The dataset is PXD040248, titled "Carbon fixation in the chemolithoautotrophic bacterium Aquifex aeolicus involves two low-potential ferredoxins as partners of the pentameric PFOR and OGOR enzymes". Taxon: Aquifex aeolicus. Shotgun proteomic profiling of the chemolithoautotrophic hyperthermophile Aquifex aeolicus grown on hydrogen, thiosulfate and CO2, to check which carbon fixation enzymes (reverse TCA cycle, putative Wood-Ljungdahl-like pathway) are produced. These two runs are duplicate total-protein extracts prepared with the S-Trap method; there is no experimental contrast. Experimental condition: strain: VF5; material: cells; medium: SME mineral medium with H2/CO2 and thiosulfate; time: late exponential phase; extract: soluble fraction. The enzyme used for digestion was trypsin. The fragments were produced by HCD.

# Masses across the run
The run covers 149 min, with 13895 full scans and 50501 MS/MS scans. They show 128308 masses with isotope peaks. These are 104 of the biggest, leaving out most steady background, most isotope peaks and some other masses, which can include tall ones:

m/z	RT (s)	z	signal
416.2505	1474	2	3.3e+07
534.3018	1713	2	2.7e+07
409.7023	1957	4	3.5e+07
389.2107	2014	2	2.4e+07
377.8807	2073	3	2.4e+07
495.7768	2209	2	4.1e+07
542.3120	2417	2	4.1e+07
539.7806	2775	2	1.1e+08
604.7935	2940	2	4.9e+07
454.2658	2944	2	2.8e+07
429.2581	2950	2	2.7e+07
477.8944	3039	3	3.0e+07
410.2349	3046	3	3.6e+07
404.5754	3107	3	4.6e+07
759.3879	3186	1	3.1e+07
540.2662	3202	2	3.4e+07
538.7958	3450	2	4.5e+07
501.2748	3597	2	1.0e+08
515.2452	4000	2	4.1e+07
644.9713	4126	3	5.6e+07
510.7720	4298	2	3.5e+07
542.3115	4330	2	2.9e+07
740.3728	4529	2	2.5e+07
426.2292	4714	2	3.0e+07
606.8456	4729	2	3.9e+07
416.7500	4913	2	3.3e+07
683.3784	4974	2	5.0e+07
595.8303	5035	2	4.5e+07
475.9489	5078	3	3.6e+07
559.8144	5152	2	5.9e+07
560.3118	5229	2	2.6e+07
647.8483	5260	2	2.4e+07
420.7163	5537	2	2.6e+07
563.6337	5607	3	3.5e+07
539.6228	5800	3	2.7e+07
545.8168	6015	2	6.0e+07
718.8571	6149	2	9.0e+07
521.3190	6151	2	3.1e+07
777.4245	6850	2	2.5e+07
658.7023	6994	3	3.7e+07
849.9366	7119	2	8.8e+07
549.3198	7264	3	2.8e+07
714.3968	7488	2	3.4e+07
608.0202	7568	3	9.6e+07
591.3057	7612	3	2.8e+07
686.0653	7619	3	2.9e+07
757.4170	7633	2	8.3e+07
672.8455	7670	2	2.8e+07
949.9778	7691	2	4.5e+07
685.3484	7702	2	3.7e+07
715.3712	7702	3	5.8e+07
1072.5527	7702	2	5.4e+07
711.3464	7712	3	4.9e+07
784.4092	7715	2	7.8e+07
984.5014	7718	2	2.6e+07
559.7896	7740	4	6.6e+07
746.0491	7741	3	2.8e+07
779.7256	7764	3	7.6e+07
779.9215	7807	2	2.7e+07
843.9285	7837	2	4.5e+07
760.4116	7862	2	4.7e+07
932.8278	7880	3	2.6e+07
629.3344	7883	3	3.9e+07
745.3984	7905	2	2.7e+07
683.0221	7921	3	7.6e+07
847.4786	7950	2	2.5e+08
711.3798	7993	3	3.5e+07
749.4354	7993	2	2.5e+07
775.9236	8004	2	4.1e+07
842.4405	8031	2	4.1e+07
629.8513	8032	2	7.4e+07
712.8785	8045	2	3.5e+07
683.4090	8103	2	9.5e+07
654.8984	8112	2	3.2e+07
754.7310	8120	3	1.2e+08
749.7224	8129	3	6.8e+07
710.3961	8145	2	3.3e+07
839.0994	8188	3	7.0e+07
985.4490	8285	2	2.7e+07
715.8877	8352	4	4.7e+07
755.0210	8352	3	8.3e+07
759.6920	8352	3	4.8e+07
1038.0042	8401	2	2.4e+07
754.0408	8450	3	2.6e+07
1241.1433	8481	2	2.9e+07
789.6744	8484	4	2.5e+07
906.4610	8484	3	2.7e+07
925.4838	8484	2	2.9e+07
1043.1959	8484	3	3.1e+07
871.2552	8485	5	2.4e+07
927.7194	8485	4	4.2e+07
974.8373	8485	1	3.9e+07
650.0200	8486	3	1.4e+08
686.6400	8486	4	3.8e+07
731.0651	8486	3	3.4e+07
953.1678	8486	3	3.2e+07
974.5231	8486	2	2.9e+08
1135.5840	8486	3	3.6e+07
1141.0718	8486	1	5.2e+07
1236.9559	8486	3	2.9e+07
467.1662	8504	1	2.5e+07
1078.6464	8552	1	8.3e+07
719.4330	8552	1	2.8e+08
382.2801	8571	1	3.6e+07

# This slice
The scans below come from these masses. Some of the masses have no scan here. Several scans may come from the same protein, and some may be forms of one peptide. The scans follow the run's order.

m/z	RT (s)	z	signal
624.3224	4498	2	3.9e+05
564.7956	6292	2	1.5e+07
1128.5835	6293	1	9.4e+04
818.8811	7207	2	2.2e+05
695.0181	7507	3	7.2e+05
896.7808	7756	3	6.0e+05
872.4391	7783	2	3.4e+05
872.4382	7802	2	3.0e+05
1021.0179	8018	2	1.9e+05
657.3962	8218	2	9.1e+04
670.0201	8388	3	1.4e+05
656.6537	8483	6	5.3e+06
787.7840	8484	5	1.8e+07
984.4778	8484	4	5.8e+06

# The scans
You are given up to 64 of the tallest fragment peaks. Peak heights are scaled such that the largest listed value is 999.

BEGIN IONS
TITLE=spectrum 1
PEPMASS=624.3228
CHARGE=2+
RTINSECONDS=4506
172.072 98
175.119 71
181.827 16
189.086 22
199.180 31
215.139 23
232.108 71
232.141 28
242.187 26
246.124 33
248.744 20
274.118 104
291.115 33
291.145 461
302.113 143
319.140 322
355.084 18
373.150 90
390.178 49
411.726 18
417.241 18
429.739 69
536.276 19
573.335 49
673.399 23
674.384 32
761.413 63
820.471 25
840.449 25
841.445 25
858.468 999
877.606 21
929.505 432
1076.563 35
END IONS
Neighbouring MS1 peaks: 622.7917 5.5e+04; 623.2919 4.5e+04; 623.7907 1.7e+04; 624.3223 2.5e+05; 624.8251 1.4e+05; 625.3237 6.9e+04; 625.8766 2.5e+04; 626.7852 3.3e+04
Marked peaks: 175.119 (y1 +R), 417.241 (y3 +IE), 573.335 (y5 +GV), 674.384 (y6 +T), 761.413 (y7 +S), 858.468 (y8 +P), 429.739 (y8++), 929.505 (y9 +A), 172.072 (b1 +(cam)-N), 319.140 (b2 +F), 390.178 (b3 +A), 840.449 (y8-H2O), 841.445 (y8-NH3), 302.113 (b2-NH3), 373.150 (b3-NH3), 291.145 (a2), 189.086 (ST internal)
Leading candidate: (cam)-NFAPSTGVIER
Match probability: 70%
Other candidates: something else (prob. 30%)
Protein: Pyruvate carboxylase n-terminal domain (pycB, O67483), if the peptide is right

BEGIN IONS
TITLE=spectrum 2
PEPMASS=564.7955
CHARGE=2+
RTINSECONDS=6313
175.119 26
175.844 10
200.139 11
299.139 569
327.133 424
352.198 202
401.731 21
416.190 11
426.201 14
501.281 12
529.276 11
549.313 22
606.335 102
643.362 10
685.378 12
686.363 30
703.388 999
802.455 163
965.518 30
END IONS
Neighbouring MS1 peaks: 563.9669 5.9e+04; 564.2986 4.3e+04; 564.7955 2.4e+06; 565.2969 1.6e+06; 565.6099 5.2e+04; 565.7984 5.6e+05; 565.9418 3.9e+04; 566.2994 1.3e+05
Marked peaks: 175.119 (y1 +R), 549.313 (y5), 606.335 (y6 +G), 703.388 (y7 +P), 352.198 (y7++), 802.455 (y8 +V), 401.731 (y8++), 965.518 (y9 +Y), 327.133 (b2 +YY), 426.201 (b3 +V), 686.363 (y7-NH3), 299.139 (a2), 416.190 (PGGFG internal), 529.276 (PGGFGI internal)
Leading candidate: YYVPGGFGIR
Match probability: 99%
Other candidates: n/a
Protein: Pyruvate carboxylase n-terminal domain (pycB, O67483)

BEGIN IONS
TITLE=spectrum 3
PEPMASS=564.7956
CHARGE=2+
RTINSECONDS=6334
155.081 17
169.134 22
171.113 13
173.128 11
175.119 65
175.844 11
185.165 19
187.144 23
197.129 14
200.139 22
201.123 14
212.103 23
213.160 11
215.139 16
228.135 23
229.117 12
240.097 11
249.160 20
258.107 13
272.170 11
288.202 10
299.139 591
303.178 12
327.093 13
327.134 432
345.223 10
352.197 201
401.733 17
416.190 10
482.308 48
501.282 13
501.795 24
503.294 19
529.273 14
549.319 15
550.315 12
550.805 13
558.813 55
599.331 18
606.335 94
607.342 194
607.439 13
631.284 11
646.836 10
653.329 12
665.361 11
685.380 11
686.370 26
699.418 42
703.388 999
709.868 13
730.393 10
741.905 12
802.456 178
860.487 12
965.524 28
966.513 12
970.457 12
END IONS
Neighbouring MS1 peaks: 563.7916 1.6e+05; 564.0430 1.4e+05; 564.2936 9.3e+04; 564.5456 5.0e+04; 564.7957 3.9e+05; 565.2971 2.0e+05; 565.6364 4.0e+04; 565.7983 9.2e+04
The same precursor as scan 2 and at about the same time. Shared peaks include that scan's y1, y5, y6, y7, y7++, y8, y8++ and y9.
Marked peaks: 175.119 (y1 +R), 288.202 (y2 +I), 345.223 (y3 +G), 549.319 (y5 +GF), 606.335 (y6 +G), 703.388 (y7 +P), 352.197 (y7++), 802.456 (y8 +V), 401.733 (y8++), 965.524 (y9 +Y), 327.134 (b2 +YY), 299.139 (a2), 155.081 (PG internal), 169.134 (VP-CO internal), 171.113 (GI internal), 197.129 (VP internal), 212.103 (PGG internal), 416.190 (PGGFG internal), 529.273 (PGGFGI internal)
Leading candidate: YYVPGGFGIR
Match probability: 99%
Other candidates: n/a
Protein: Pyruvate carboxylase n-terminal domain (pycB, O67483)

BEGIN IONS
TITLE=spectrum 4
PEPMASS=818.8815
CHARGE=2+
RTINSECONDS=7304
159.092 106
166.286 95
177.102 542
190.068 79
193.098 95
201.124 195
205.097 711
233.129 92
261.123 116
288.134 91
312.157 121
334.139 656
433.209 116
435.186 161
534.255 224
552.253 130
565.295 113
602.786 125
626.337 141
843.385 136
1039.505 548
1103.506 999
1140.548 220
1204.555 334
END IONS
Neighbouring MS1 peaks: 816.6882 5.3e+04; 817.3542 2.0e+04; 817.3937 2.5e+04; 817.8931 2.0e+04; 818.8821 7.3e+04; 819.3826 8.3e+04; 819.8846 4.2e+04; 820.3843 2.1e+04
Marked peaks: 565.295 (y5), 843.385 (y7 +YD), 1103.506 (y9 +PY), 552.253 (y9++), 1204.555 (y10 +T), 602.786 (y10++), 205.097 (b2 +GF), 334.139 (b3 +E), 433.209 (b4 +V), 534.255 (b5 +T), 201.124 (y2-NH3), 1039.505 (y9-CH4SO), 1140.548 (y10-CH4SO), 177.102 (a2), 233.129 (PY-CO internal), 261.123 (PY internal)
Leading candidate: GFEVTPYYDSM(ox)IAK
Match probability: 90%
Other candidates: n/a
Protein: Pyruvate carboxylase n-terminal domain (pycB, O67483)

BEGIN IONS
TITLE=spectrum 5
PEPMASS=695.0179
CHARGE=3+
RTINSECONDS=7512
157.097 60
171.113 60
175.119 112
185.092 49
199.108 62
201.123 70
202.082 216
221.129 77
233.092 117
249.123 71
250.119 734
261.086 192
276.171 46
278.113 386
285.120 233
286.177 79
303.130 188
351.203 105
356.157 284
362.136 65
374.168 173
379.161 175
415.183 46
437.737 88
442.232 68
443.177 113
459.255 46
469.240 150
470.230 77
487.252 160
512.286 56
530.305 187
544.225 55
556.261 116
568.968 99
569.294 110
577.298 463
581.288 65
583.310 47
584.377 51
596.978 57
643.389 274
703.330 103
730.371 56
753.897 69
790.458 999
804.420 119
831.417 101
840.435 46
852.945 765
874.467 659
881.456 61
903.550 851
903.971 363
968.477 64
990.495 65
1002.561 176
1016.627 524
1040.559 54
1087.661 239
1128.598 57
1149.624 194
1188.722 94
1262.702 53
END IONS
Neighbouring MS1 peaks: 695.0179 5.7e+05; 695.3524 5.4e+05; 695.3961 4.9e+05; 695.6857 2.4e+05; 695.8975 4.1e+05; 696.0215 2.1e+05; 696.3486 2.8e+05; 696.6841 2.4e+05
Marked peaks: 351.203 (y3 +GFK), 577.298 (y5 +PE), 874.467 (y8 +PSI), 437.737 (y8++), 1002.561 (y9 +K), 1149.624 (y10 +F), 753.897 (y13++ +DEL), 804.420 (y14++ +T), 852.945 (y15++ +P), 568.968 (y15+++), 278.113 (b2 +NY), 379.161 (b3 +T), 276.171 (y2-H2O), 261.086 (b2-NH3), 362.136 (b3-NH3), 250.119 (a2), 415.183 (TPTD internal), 443.177 (PTDE internal), 556.261 (PTDEL internal), 703.330 (PTDELF internal)
Leading candidate: NYTPTDELFKPSIPEGFK
Match probability: 99%
Other candidates: n/a
Protein: Uncharacterized protein aq_1483 (aq_1483, O67459)
Probable second peptide in the scan: SNTALIFINQIR [z=2] - 175.119 (y1), 202.082 (b2), 303.130 (b3), 374.168 (b4), 487.252 (b5), 530.305 (y4), 643.389 (y5), 790.458 (y6), 1016.627 (y8), 1087.661 (y9)

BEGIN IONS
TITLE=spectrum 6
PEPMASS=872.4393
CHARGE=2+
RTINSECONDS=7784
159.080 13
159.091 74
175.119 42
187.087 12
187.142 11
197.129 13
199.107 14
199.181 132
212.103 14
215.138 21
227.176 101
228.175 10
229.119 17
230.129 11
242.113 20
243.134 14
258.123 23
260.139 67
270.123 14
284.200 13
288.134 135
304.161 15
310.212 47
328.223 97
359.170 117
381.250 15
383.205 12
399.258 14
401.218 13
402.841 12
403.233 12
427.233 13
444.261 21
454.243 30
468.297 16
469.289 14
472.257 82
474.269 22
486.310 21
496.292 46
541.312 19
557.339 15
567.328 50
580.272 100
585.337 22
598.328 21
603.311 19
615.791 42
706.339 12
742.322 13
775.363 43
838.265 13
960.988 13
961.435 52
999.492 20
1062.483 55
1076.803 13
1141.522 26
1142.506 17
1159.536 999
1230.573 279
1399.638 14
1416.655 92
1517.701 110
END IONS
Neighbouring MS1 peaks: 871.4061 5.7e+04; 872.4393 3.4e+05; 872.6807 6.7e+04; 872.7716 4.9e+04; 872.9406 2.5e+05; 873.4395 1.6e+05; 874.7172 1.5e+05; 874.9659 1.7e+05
Marked peaks: 175.119 (y1 +R), 304.161 (y2 +E), 403.233 (y3 +V), 474.269 (y4 +A), 603.311 (y5 +E), 775.363 (y6 +D(cam)), 961.435 (y7 +W), 1062.483 (y8 +T), 1159.536 (y9 +P), 580.272 (y9++), 1230.573 (y10 +A), 615.791 (y10++), 1416.655 (y11 +W), 1517.701 (y12 +T), 227.176 (b2 +LI), 328.223 (b3 +T), 585.337 (b5 +WA), 1141.522 (y9-H2O), 1142.506 (y9-NH3), 1399.638 (y11-NH3), 310.212 (b3-H2O), 496.292 (b4-H2O), 567.328 (b5-H2O), 199.181 (a2), 187.142 (IT-CO internal), 197.129 (IT-H2O internal), 199.107 (PT internal), 215.138 (IT internal), 229.119 (VE internal), 230.129 (WA-CO internal), 258.123 (WA internal), 260.139 (TW-CO internal), 270.123 (TW-H2O internal), 288.134 (TW internal), 359.170 (TWA internal), 383.205 (ITW-H2O internal), 401.218 (ITW internal), 472.257 (ITWA internal), 159.091 (Imm-W)
Leading candidate: LITWAPTWD(cam)EAVER
Match probability: 70%
Other candidates: something else (prob. 30%)
Protein: Pyruvate carboxylase n-terminal domain (pycB, O67483), if the peptide is right

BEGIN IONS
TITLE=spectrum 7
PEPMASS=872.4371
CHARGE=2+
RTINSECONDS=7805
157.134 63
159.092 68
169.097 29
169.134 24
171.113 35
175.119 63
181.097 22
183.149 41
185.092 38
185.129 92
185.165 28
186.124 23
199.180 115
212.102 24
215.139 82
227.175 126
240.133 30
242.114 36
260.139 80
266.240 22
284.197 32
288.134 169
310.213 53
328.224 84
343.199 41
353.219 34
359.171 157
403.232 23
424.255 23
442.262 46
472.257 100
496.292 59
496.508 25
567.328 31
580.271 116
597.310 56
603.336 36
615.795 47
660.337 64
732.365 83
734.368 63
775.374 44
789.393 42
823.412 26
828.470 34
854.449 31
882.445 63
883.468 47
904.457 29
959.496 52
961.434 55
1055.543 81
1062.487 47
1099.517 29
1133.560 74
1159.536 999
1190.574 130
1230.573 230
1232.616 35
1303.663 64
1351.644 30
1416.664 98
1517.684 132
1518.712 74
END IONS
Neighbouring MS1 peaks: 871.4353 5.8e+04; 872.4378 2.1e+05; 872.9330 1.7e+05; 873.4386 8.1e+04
Marked peaks: 175.119 (y1 +R), 403.232 (y3 +VE), 660.337 (y5 +E(cam)A), 961.434 (y7 +WD), 1062.487 (y8 +T), 1159.536 (y9 +P), 580.271 (y9++), 1230.573 (y10 +A), 615.795 (y10++), 1416.664 (y11 +W), 1517.684 (y12 +T), 227.175 (b2 +LI), 328.224 (b3 +T), 310.213 (b3-H2O), 496.292 (b4-H2O), 567.328 (b5-H2O), 199.180 (a2), 169.097 (AP internal), 171.113 (AV internal), 215.139 (IT internal), 260.139 (TW-CO internal), 288.134 (TW internal), 359.171 (TWA internal), 472.257 (ITWA internal), 159.092 (Imm-W)
Leading candidate: LITWAPTWDE(cam)AVER
Match probability: 65%
Other candidates: something else (prob. 35%)
Protein: Pyruvate carboxylase n-terminal domain (pycB, O67483), if the peptide is right

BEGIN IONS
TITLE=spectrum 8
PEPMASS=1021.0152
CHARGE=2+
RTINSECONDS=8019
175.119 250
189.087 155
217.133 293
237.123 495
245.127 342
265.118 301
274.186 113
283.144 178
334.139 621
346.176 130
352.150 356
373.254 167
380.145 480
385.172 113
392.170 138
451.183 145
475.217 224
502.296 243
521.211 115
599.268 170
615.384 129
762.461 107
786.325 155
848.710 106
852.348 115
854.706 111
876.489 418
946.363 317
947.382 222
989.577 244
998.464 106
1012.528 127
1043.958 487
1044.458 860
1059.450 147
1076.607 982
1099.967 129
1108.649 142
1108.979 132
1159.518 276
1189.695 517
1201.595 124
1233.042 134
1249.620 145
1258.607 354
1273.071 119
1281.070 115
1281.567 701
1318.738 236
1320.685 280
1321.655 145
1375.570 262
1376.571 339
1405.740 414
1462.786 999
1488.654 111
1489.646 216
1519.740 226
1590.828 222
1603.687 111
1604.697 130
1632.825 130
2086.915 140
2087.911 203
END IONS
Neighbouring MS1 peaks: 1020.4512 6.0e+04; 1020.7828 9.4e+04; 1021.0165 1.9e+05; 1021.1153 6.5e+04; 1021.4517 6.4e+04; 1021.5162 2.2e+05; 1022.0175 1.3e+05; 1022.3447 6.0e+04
Marked peaks: 175.119 (y1 +R), 274.186 (y2 +V), 373.254 (y3 +V), 502.296 (y4 +E), 615.384 (y5 +I), 762.461 (y6 +F), 876.489 (y7 +N), 989.577 (y8 +I), 1076.607 (y9 +S), 1189.695 (y10 +I), 1318.738 (y11 +E), 1462.786 (y13 +GS), 1590.828 (y14 +Q), 265.118 (b2 +TY), 380.145 (b3 +D), 451.183 (b4 +A), 852.348 (b8), 237.123 (a2), 352.150 (a3)
Leading candidate: TYDAQGSEISINFIEVVR
Match probability: 99%
Other candidates: n/a
Protein: Uncharacterized protein aq_1483 (aq_1483, O67459)
Probable second peptide in the scan: TSYFPFTEPSAEVDIGC(cam)VIC(cam)HQEGC(cam)R [z=3] - 189.087 (b2), 392.170 (y3), 521.211 (y4), 786.325 (y6), 946.363 (y7), 1059.450 (y8), 1375.570 (y11), 1488.654 (y12), 2086.915 (y18)

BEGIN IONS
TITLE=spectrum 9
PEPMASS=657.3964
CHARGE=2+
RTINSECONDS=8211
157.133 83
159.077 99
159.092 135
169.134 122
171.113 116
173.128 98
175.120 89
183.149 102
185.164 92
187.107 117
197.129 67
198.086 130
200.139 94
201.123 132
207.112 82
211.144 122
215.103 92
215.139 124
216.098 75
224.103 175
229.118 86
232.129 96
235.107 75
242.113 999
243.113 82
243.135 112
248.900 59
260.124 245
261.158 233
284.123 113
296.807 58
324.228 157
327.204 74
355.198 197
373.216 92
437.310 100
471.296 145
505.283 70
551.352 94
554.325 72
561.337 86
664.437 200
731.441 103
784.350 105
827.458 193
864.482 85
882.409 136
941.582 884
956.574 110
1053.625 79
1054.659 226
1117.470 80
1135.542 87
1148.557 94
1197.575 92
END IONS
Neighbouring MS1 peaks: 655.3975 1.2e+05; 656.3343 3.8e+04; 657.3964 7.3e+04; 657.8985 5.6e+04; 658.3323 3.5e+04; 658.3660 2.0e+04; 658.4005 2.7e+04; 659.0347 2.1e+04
Marked peaks: 505.283 (y4), 731.441 (y6 +LI), 941.582 (y8 +PL), 471.296 (y8++), 1054.659 (y9 +I), 159.077 (b1 +(cam)-T), 260.124 (b2 +T), 373.216 (b3 +I), 242.113 (b2-H2O), 355.198 (b3-H2O), 232.129 (a2), 183.149 (IP-CO internal), 197.129 (TI-H2O internal), 211.144 (IP internal), 215.139 (TI internal), 324.228 (IPL internal), 437.310 (IPLL internal), 551.352 (PLLIN internal), 664.437 (PLLINI internal)
Leading candidate: (cam)-TTIPLLINIMK
Match probability: 85%
Other candidates: something else (prob. 15%)
Protein: Pyruvate carboxylase n-terminal domain (pycB, O67483)

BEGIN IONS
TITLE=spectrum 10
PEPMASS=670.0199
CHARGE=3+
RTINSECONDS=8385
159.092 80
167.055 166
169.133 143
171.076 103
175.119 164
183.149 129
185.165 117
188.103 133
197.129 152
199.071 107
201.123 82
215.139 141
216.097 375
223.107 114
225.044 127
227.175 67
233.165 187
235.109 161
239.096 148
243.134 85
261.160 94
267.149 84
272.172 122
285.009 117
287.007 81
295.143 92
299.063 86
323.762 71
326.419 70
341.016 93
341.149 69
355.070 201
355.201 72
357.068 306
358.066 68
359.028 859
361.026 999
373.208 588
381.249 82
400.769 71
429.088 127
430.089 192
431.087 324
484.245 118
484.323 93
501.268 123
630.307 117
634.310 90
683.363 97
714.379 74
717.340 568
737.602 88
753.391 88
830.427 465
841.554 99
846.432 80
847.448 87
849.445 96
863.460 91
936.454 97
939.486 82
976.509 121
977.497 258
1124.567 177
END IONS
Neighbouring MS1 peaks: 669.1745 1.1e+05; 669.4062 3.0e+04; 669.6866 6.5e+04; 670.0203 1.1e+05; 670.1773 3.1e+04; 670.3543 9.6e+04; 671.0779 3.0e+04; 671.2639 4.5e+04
Marked peaks: 373.208 (y3 +PEK), 501.268 (y4 +Q), 630.307 (y5 +E), 717.340 (y6 +S), 830.427 (y7 +L), 977.497 (y8 +F), 1124.567 (y9 +F), 216.097 (b2 +NT), 683.363 (b7), 355.201 (y3-H2O), 484.245 (y4-NH3), 199.071 (b2-NH3), 188.103 (a2), 381.249 (PVIA internal)
Leading candidate: NTSPVIASLFFLSEQPEK as its M+1 isotope
Match probability: 99%
Other candidates: n/a
Protein: Uncharacterized protein aq_1483 (aq_1483, O67459)

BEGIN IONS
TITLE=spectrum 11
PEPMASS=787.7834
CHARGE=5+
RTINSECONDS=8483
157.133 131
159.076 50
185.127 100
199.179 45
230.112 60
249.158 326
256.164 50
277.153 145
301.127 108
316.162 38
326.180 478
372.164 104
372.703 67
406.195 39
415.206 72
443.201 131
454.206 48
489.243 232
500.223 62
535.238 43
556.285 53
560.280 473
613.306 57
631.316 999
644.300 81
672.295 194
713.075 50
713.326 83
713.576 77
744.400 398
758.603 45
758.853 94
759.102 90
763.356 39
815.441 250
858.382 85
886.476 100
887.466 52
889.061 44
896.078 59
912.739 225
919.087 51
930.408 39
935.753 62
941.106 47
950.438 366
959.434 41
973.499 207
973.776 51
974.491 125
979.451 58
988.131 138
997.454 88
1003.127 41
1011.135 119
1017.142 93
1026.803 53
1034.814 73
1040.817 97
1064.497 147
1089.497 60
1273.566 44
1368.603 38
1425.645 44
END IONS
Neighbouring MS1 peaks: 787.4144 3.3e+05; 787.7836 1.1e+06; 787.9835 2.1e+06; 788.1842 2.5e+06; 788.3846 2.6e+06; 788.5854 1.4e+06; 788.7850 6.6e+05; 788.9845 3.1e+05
Marked peaks: 326.180 (y3 +HGL), 489.243 (y4 +Y), 560.280 (y5 +A), 631.316 (y6 +A), 316.162 (y6++), 744.400 (y7 +I), 372.703 (y7++), 815.441 (y8 +A), 886.476 (y9 +A), 973.499 (y10 +S), 277.153 (b2 +YL), 406.195 (b3 +E), 535.238 (b4 +E), 672.295 (b5 +H), 997.454 (b8 +PEV), 1273.566 (b10 +FE), 889.061 (b21+++), 1368.603 (b22++ +A), 912.739 (b22+++), 950.438 (b23+++ +L), 988.131 (b24+++ +I), 1017.142 (b25+++ +S), 1040.817 (b26+++ +A), 1064.497 (b27+++ +A), 979.451 (b8-H2O), 249.158 (a2), 644.300 (a5), 157.133 (AL-CO internal), 159.076 (SA internal), 185.127 (AL internal), 230.112 (SAA internal), 256.164 (AAL internal), 301.127 (YH internal), 372.164 (AYH internal), 443.201 (AAYH internal)
Leading candidate: YLEEHPEVFEYEEHKDKEDFAALISAAIAAYHGL
Match probability: 99%
Other candidates: n/a
Protein: Pyruvate carboxylase n-terminal domain (pycB, O67483)

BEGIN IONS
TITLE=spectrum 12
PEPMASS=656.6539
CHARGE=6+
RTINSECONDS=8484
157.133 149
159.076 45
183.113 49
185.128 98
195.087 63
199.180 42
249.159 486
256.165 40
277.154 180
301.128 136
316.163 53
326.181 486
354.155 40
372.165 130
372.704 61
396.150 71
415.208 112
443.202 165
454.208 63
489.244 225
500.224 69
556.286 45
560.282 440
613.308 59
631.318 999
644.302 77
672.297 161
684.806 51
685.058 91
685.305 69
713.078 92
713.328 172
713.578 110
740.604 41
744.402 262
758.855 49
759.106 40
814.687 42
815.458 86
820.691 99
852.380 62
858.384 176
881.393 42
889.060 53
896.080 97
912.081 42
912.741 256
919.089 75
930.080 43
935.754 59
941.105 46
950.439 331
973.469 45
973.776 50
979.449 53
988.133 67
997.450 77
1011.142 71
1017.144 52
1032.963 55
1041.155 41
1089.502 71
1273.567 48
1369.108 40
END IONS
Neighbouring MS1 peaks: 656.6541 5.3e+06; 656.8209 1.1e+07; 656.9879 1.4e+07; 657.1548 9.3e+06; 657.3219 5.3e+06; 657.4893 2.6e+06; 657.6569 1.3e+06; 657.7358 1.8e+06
The same neutral mass as scan 11, at another charge and at about the same time. Recurring here: scan 11's b25+++, y3, y4, y5, y6, y6++, y7 and y7++.
Marked peaks: 326.181 (y3 +HGL), 489.244 (y4 +Y), 560.282 (y5 +A), 631.318 (y6 +A), 316.163 (y6++), 744.402 (y7 +I), 372.704 (y7++), 277.154 (b2 +YL), 672.297 (b5 +EEH), 1273.567 (b10), 889.060 (b21+++), 912.741 (b22+++ +A), 950.439 (b23+++ +L), 988.133 (b24+++ +I), 1017.144 (b25+++ +S), 979.449 (b8-H2O), 249.159 (a2), 644.302 (a5), 157.133 (AL-CO internal), 159.076 (SA internal), 185.128 (AL internal), 195.087 (HG internal), 256.165 (AAL internal), 301.128 (YH internal), 372.165 (AYH internal), 396.150 (EEH internal), 443.202 (AAYH internal)
Leading candidate: YLEEHPEVFEYEEHKDKEDFAALISAAIAAYHGL
Match probability: 90%
Other candidates: n/a
Protein: Pyruvate carboxylase n-terminal domain (pycB, O67483)

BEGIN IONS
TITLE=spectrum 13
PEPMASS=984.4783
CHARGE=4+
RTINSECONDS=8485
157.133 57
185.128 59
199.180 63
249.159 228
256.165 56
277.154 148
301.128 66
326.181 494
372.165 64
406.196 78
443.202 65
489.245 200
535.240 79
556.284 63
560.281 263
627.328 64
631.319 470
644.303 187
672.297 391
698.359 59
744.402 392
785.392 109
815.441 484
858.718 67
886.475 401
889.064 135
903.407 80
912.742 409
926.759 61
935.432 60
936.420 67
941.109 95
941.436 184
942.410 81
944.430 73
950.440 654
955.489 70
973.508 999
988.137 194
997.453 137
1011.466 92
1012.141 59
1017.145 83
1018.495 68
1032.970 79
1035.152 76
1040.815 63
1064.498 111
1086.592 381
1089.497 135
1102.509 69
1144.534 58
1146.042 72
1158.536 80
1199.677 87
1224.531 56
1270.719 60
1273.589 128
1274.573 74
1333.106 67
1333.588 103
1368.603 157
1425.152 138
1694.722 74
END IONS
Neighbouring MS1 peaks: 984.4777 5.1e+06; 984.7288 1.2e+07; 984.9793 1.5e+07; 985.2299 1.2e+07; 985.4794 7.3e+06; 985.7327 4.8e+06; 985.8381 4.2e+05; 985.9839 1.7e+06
The same neutral mass as scan 11, at another charge and at about the same time. Shared peaks include scan 11's y3, y4, y5, y6, y7, y8, y9 and y10.
Marked peaks: 326.181 (y3 +HGL), 489.245 (y4 +Y), 560.281 (y5 +A), 631.319 (y6 +A), 744.402 (y7 +I), 815.441 (y8 +A), 886.475 (y9 +A), 973.508 (y10 +S), 1086.592 (y11 +I), 1199.677 (y12 +L), 1270.719 (y13 +A), 277.154 (b2 +YL), 406.196 (b3 +E), 535.240 (b4 +E), 672.297 (b5 +H), 997.453 (b8 +PEV), 1144.534 (b9 +F), 1694.722 (b13), 889.064 (b21+++), 1368.603 (b22++ +A), 912.742 (b22+++), 1425.152 (b23++ +L), 950.440 (b23+++), 988.137 (b24+++ +I), 1017.145 (b25+++ +S), 1040.815 (b26+++ +A), 1064.498 (b27+++ +A), 955.489 (y10-H2O), 249.159 (a2), 644.303 (a5), 157.133 (AL-CO internal), 185.128 (AL internal), 256.165 (AAL internal), 301.128 (YH internal), 372.165 (AYH internal), 443.202 (AAYH internal)
Leading candidate: YLEEHPEVFEYEEHKDKEDFAALISAAIAAYHGL
Match probability: 99%
Other candidates: n/a
Protein: Pyruvate carboxylase n-terminal domain (pycB, O67483)

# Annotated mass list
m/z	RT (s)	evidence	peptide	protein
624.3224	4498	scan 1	(cam)-NFAPSTGVIER (uncertain)	pycB, if the peptide is right
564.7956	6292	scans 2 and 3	YYVPGGFGIR	pycB
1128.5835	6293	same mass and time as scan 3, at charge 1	YYVPGGFGIR	pycB
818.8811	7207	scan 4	GFEVTPYYDSM(ox)IAK	pycB
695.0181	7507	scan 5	NYTPTDELFKPSIPEGFK	aq_1483
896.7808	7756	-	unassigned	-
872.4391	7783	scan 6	LITWAPTWD(cam)EAVER (uncertain)	pycB, if the peptide is right
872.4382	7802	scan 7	LITWAPTWDE(cam)AVER (uncertain)	pycB, if the peptide is right
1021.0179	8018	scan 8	TYDAQGSEISINFIEVVR	aq_1483
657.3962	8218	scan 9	(cam)-TTIPLLINIMK	pycB
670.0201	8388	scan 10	NTSPVIASLFFLSEQPEK as its M+1 isotope	aq_1483
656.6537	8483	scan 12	YLEEHPEVFEYEEHKDKEDFAALISAAIAAYHGL	pycB
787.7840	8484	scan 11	YLEEHPEVFEYEEHKDKEDFAALISAAIAAYHGL	pycB
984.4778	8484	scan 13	YLEEHPEVFEYEEHKDKEDFAALISAAIAAYHGL	pycB

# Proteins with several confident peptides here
- Scans 2, 3, 4, 9, 11, 12 and 13: 4 peptides of Pyruvate carboxylase n-terminal domain (pycB, O67483). These scans cover residues 357-366, 374-387, 416-426 and 439-472 of its 472 residues. Scans 1, 6 and 7 may belong here too.
- Scans 5, 8 and 10: 3 peptides of Uncharacterized protein aq_1483 (aq_1483, O67459). These scans cover residues 106-123 and 168-203 of its 208 residues.